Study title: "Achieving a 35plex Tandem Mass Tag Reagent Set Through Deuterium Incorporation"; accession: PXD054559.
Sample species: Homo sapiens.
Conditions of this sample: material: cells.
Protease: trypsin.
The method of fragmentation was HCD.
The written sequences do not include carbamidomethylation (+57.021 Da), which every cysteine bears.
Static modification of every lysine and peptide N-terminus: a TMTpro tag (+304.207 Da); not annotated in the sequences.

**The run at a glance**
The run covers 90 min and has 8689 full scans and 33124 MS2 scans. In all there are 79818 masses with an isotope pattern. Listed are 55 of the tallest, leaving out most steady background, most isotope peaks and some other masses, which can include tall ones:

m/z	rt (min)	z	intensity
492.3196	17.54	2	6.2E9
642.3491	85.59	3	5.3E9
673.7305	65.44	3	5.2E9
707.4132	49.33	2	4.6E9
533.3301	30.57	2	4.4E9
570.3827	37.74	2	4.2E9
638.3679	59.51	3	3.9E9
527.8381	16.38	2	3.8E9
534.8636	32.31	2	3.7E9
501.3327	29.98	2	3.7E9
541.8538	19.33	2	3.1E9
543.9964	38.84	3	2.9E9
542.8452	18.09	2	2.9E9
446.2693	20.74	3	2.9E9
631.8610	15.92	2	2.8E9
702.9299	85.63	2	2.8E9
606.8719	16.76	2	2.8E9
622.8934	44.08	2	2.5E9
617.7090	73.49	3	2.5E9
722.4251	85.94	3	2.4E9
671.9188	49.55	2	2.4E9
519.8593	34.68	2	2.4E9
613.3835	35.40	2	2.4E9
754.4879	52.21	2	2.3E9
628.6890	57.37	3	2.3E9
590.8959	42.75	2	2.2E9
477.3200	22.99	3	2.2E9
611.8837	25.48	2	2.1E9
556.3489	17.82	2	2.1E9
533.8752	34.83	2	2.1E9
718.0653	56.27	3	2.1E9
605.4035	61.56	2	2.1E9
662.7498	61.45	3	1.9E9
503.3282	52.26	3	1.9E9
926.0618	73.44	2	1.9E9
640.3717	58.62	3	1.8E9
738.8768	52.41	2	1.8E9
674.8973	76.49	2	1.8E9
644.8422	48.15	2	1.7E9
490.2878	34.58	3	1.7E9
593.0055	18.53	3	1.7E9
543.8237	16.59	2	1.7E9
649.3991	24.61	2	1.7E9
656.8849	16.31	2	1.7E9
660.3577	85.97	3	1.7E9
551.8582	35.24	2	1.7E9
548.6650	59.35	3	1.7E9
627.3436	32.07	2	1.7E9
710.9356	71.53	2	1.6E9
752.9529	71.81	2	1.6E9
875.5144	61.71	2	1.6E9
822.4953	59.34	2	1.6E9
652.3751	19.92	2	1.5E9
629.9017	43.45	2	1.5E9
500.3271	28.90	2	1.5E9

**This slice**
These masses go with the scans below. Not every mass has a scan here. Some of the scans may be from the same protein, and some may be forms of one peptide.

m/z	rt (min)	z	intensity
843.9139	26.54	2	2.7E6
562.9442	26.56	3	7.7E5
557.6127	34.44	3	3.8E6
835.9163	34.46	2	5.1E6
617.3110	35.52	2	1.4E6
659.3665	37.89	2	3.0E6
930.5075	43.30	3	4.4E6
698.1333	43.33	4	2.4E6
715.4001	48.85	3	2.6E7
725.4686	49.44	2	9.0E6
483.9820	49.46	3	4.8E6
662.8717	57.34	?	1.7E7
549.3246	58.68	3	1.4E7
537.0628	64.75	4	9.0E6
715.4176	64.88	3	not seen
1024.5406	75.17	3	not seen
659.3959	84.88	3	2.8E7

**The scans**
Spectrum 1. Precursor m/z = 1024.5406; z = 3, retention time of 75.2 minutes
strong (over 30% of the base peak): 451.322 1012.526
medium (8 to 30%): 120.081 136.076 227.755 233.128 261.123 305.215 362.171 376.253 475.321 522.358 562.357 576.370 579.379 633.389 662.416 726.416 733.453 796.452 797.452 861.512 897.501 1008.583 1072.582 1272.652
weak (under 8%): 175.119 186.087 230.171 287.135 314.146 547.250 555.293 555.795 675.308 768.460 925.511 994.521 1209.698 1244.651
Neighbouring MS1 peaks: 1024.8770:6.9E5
Best match: AVTGYTDPYTGQQISLFQAM[+15.9949]QK
ID confidence: 99%
Source protein: Epiplakin (EPPK1, P58107)
Fragment assignments:
mz,ion
1012.526,b7
451.322,y1
797.452,y4
796.452,b5
136.076,imm. Y
475.321,b2
579.379,y2
733.453,y4-CH4SO
1272.652,b9
662.416,y3-CH4SO
633.389,b4
376.253,b1
726.416,y3
576.370,b3
897.501,b6
1008.583,y6-CH4SO
233.128,internal-PY-CO
120.081,imm. F
305.215,intact tag
861.512,y5-CH4SO
1072.582,y6
362.171,internal-PYT
261.123,internal-PY
562.357,y2-NH3
925.511,y5
287.135,internal-TGQ
186.087,internal-GQ
675.308,internal-PYTGQQ
547.250,internal-PYTGQ
314.146,internal-GQQ
768.460,a5
994.521,b7-H2O
1244.651,a9

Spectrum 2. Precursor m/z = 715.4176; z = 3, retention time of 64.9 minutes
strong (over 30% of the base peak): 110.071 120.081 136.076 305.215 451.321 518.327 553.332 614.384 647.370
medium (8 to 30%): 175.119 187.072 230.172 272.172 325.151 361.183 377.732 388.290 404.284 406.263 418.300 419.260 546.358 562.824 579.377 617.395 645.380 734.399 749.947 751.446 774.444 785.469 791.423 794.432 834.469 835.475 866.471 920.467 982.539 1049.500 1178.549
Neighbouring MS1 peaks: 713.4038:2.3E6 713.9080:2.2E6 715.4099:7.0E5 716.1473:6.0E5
Best match: LQAHLEQLLANPHSLR
ID confidence: 90%
Source protein: Ephrin type-A receptor 1 (EPHA1, P21709)
Fragment assignments:
mz,ion
110.071,imm. H
305.215,intact tag
791.423,y14-NH3++
617.395,b3
175.119,y1
377.732,b4++
418.300,b1
546.358,b2
794.432,y7
562.824,b7++

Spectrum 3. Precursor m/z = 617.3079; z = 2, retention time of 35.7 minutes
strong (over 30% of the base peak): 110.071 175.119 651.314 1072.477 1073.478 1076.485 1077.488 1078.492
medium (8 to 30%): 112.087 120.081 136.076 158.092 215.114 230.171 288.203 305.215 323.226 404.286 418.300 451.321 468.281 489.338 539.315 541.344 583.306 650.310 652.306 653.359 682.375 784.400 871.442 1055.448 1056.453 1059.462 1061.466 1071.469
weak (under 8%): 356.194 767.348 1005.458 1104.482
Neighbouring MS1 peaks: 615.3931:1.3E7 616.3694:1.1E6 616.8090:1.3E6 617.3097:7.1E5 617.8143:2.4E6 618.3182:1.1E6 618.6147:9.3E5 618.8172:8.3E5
Best match: YDVMGMGR via the M+1 peak
ID confidence: 98%
Source protein: G patch domain-containing protein 8 (GPATCH8, Q9UKJ3)
Fragment assignments:
mz,ion
175.119,y1
651.314,y6 isotope
650.310,y6
305.215,intact tag
158.092,y1-NH3
583.306,b2
112.087,imm. R-NH3
468.281,b1
136.076,imm. Y
682.375,b3
215.114,y2-NH3

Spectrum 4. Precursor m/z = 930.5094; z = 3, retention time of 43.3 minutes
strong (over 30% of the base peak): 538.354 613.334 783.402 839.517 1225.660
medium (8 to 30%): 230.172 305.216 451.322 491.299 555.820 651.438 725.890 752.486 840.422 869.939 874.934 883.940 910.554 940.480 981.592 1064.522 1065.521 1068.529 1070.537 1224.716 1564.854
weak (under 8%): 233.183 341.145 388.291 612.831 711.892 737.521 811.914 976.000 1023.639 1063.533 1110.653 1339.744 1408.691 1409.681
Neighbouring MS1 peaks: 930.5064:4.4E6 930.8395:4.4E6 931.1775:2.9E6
Best match: KEDEDPQDGGSLASTLSK
ID confidence: 99%
Source protein: G patch domain-containing protein 8 (GPATCH8, Q9UKJ3)
Fragment assignments:
mz,ion
613.334,b5++
538.354,y2
839.517,y5
783.402,b8++
1225.660,b5
910.554,y6
451.322,y1
752.486,y4
883.940,b11++
651.438,y3
491.299,b3++
1224.716,y10
1564.854,y13
874.934,b11-H2O++
840.422,b10++
981.592,b3
725.890,b7++
305.216,intact tag
940.480,b12++
555.820,b4++
976.000,b13++
1023.639,y7
811.914,b9++
1339.744,y11
341.145,internal-DPQ
737.521,b1

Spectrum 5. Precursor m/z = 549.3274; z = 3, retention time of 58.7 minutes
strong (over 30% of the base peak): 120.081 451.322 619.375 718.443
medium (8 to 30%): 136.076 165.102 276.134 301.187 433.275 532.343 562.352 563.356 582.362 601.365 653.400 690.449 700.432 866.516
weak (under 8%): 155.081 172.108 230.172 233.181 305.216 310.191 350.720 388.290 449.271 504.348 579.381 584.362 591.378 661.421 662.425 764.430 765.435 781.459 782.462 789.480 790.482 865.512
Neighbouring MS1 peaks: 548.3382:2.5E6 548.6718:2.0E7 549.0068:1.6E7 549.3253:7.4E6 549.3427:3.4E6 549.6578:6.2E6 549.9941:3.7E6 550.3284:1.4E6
Best match: QVSVFQAMK
ID confidence: 99%
Source protein: Epiplakin (EPPK1, P58107)
Fragment assignments:
mz,ion
120.081,imm. F
451.322,y1
619.375,b3
718.443,b4
433.275,b1
582.362,y2
601.365,b3-H2O
653.400,y3
532.343,b2
276.134,internal-FQ
700.432,b4-H2O
690.449,a4
865.512,b5
305.216,intact tag
764.430,y4-NH3
781.459,y4
504.348,a2
591.378,a3

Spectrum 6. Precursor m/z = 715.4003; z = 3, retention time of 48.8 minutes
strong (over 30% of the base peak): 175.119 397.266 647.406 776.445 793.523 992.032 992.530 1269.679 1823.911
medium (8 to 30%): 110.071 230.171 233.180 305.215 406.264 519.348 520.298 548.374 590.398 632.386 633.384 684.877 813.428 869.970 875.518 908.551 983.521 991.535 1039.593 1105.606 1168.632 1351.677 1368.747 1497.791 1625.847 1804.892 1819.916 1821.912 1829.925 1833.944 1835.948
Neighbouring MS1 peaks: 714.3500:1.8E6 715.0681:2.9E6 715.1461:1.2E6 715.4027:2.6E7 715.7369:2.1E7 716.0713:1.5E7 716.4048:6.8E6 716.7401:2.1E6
Best match: TLQEVTEMDSVKR
ID confidence: 99%
Source protein: Epiplakin (EPPK1, P58107)
Fragment assignments:
mz,ion
776.445,b4
397.266,y4++
1269.679,y8
175.119,y1
793.523,y4
647.406,b3
406.264,b1
519.348,b2
1368.747,y9
1497.791,y10
875.518,b5
1039.593,y6
1351.677,b9
1625.847,y11
305.215,intact tag
869.970,y12++
1168.632,y7
520.298,y6++
908.551,y5
590.398,y2-NH3
1105.606,b7
684.877,y9++
813.428,y11++

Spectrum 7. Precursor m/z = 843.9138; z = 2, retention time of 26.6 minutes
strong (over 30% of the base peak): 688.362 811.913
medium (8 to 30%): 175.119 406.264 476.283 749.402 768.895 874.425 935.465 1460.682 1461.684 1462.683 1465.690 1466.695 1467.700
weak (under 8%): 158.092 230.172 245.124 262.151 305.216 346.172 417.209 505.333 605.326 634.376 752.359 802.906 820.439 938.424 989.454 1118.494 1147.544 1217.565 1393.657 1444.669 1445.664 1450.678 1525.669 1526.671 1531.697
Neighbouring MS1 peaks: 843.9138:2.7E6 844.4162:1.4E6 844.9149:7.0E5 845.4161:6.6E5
Best match: TVEDADM[+15.9949]ELTSR
ID confidence: 99%
Source protein: Anaphase-promoting complex subunit 5 (ANAPC5, Q9UJX4)
Fragment assignments:
mz,ion
811.913,precursor-CH4SO++
688.362,y6-CH4SO
874.425,y8-CH4SO
935.465,b6
749.402,b4
175.119,y1
476.283,y4
406.264,b1
752.359,y6
634.376,b3
1217.565,y11-CH4SO
1147.544,b8-CH4SO
989.454,y9-CH4SO
1118.494,y10-CH4SO
305.216,intact tag
505.333,b2
262.151,y2
938.424,y8
820.439,b5
245.124,y2-NH3
605.326,y5
346.172,y3-NH3
158.092,y1-NH3

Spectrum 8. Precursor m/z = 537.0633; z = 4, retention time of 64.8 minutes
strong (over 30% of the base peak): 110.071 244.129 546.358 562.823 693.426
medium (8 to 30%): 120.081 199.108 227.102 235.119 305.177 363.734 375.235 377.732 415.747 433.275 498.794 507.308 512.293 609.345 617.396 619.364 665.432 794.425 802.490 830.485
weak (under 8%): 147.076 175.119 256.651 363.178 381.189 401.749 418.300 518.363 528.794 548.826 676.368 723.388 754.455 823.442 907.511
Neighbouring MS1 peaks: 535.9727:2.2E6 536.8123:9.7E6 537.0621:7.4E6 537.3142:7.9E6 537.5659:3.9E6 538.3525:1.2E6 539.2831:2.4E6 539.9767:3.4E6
Best match: LQAHLEQLLANPHSLR via the M+1 peak
ID confidence: 99%
Source protein: Ephrin type-A receptor 1 (EPHA1, P21709)
Fragment assignments:
mz,ion
110.071,imm. H
546.358,b2
562.823,b7++
609.345,y5
498.794,b6++
617.396,b3
377.732,b4++
375.235,y3
619.364,b8++
512.293,y4
794.425,y7
235.119,internal-PH
305.177,y5++
175.119,y1
256.651,y4++
723.388,y6
418.300,b1
907.511,y8
518.363,a2
754.455,b4

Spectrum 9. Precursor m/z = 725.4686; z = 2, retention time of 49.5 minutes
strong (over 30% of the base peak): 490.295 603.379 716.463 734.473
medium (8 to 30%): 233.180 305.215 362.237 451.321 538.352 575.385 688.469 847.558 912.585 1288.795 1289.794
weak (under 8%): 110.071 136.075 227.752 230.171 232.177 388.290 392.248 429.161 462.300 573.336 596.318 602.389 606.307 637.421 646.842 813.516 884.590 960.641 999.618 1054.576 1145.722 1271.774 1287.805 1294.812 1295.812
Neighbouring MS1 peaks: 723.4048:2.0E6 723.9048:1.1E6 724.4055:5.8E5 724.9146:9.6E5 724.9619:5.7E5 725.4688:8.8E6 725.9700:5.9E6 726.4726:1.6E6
Best match: GQLLPVSK
ID confidence: 99%
Source protein: Epiplakin (EPPK1, P58107)
Fragment assignments:
mz,ion
734.473,y4
716.463,b4
603.379,b3
490.295,b2
538.352,y2
575.385,a3
451.321,y1
847.558,y5
688.469,a4
362.237,b1
305.215,intact tag
912.585,b6
462.300,a2
960.641,y6
637.421,y3
999.618,b7
813.516,b5
884.590,a6

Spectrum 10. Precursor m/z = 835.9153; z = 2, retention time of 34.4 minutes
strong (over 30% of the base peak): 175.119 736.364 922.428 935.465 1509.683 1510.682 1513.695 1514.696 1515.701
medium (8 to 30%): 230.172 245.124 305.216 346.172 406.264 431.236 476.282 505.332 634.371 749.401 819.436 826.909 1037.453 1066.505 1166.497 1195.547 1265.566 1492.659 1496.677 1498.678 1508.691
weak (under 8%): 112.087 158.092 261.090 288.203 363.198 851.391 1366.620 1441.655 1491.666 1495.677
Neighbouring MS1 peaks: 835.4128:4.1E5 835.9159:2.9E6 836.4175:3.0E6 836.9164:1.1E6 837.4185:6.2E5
Relative to scan 7, the neutral mass is about 16.00 Da lighter. Recurring here: scan 7's b1, b2, b3, b4, b6, y1 and y4. Moved by the same mass: that scan's y6 to 736.364, y8 to 922.428.
Best match: TVEDADMELTSR
ID confidence: 99%
Source protein: Anaphase-promoting complex subunit 5 (ANAPC5, Q9UJX4)
Fragment assignments:
mz,ion
736.364,y6
922.428,y8
935.465,b6
175.119,y1
476.282,y4
749.401,b4
1195.547,b8
406.264,b1
1037.453,y9
1166.497,y10
1265.566,y11
505.332,b2
826.909,precursor-H2O++
245.124,y2-NH3
305.216,intact tag
634.371,b3
346.172,y3-NH3
1066.505,b7
363.198,y3
851.391,y7
158.092,y1-NH3
261.090,internal-ME
112.087,imm. R-NH3

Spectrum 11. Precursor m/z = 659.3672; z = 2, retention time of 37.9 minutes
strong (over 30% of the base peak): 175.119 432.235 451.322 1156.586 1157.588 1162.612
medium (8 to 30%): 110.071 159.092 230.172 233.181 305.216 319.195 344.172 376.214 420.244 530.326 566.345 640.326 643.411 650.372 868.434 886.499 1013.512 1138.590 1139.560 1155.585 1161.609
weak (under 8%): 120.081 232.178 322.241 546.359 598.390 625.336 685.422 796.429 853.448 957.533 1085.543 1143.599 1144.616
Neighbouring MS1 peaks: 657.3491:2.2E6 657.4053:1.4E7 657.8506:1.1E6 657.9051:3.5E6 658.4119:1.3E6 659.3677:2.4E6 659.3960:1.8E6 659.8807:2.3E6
Best match: PQLQDAWR
ID confidence: 98%
Source protein: Epiplakin (EPPK1, P58107)
Fragment assignments:
mz,ion
432.235,y3
175.119,y1
305.216,intact tag
886.499,b5
530.326,b2
159.092,imm. W
643.411,b3
344.172,y2-NH3
957.533,b6

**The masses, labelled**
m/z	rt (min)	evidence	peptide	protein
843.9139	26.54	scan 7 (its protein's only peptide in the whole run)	TVEDADM[+15.9949]ELTSR	ANAPC5 (rests on one peptide)
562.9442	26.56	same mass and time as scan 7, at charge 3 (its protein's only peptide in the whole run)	TVEDADM[+15.9949]ELTSR	ANAPC5 (rests on one peptide)
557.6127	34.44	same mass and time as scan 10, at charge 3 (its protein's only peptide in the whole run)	TVEDADMELTSR	ANAPC5 (rests on one peptide)
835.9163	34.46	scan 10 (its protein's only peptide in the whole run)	TVEDADMELTSR	ANAPC5 (rests on one peptide)
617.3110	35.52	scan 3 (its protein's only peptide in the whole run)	YDVMGMGR via the M+1 peak	GPATCH8 (rests on one peptide)
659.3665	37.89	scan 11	PQLQDAWR	EPPK1
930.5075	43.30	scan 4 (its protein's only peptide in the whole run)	KEDEDPQDGGSLASTLSK	GPATCH8 (rests on one peptide)
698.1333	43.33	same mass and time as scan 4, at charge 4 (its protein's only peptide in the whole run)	KEDEDPQDGGSLASTLSK	GPATCH8 (rests on one peptide)
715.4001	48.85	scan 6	TLQEVTEMDSVKR	EPPK1
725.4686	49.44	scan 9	GQLLPVSK	EPPK1
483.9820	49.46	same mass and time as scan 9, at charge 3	GQLLPVSK	EPPK1
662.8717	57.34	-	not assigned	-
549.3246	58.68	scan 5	QVSVFQAMK	EPPK1
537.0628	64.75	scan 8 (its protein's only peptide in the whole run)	LQAHLEQLLANPHSLR via the M+1 peak	EPHA1 (rests on one peptide)
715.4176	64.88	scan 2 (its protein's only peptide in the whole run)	LQAHLEQLLANPHSLR	EPHA1 (rests on one peptide)
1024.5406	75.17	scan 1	AVTGYTDPYTGQQISLFQAM[+15.9949]QK	EPPK1
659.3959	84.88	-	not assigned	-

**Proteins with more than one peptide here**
- Scans 1, 5, 6, 9 and 11: 5 peptides of Epiplakin (EPPK1, P58107). These scans cover residues 90-97, 687-708, 1019-1027, 2586-2593 and 2742-2754 of its 5088 residues.
- Scans 3 and 4: 2 peptides of G patch domain-containing protein 8 (GPATCH8, Q9UKJ3). These scans cover residues 76-83 and 359-376 of its 1502 residues.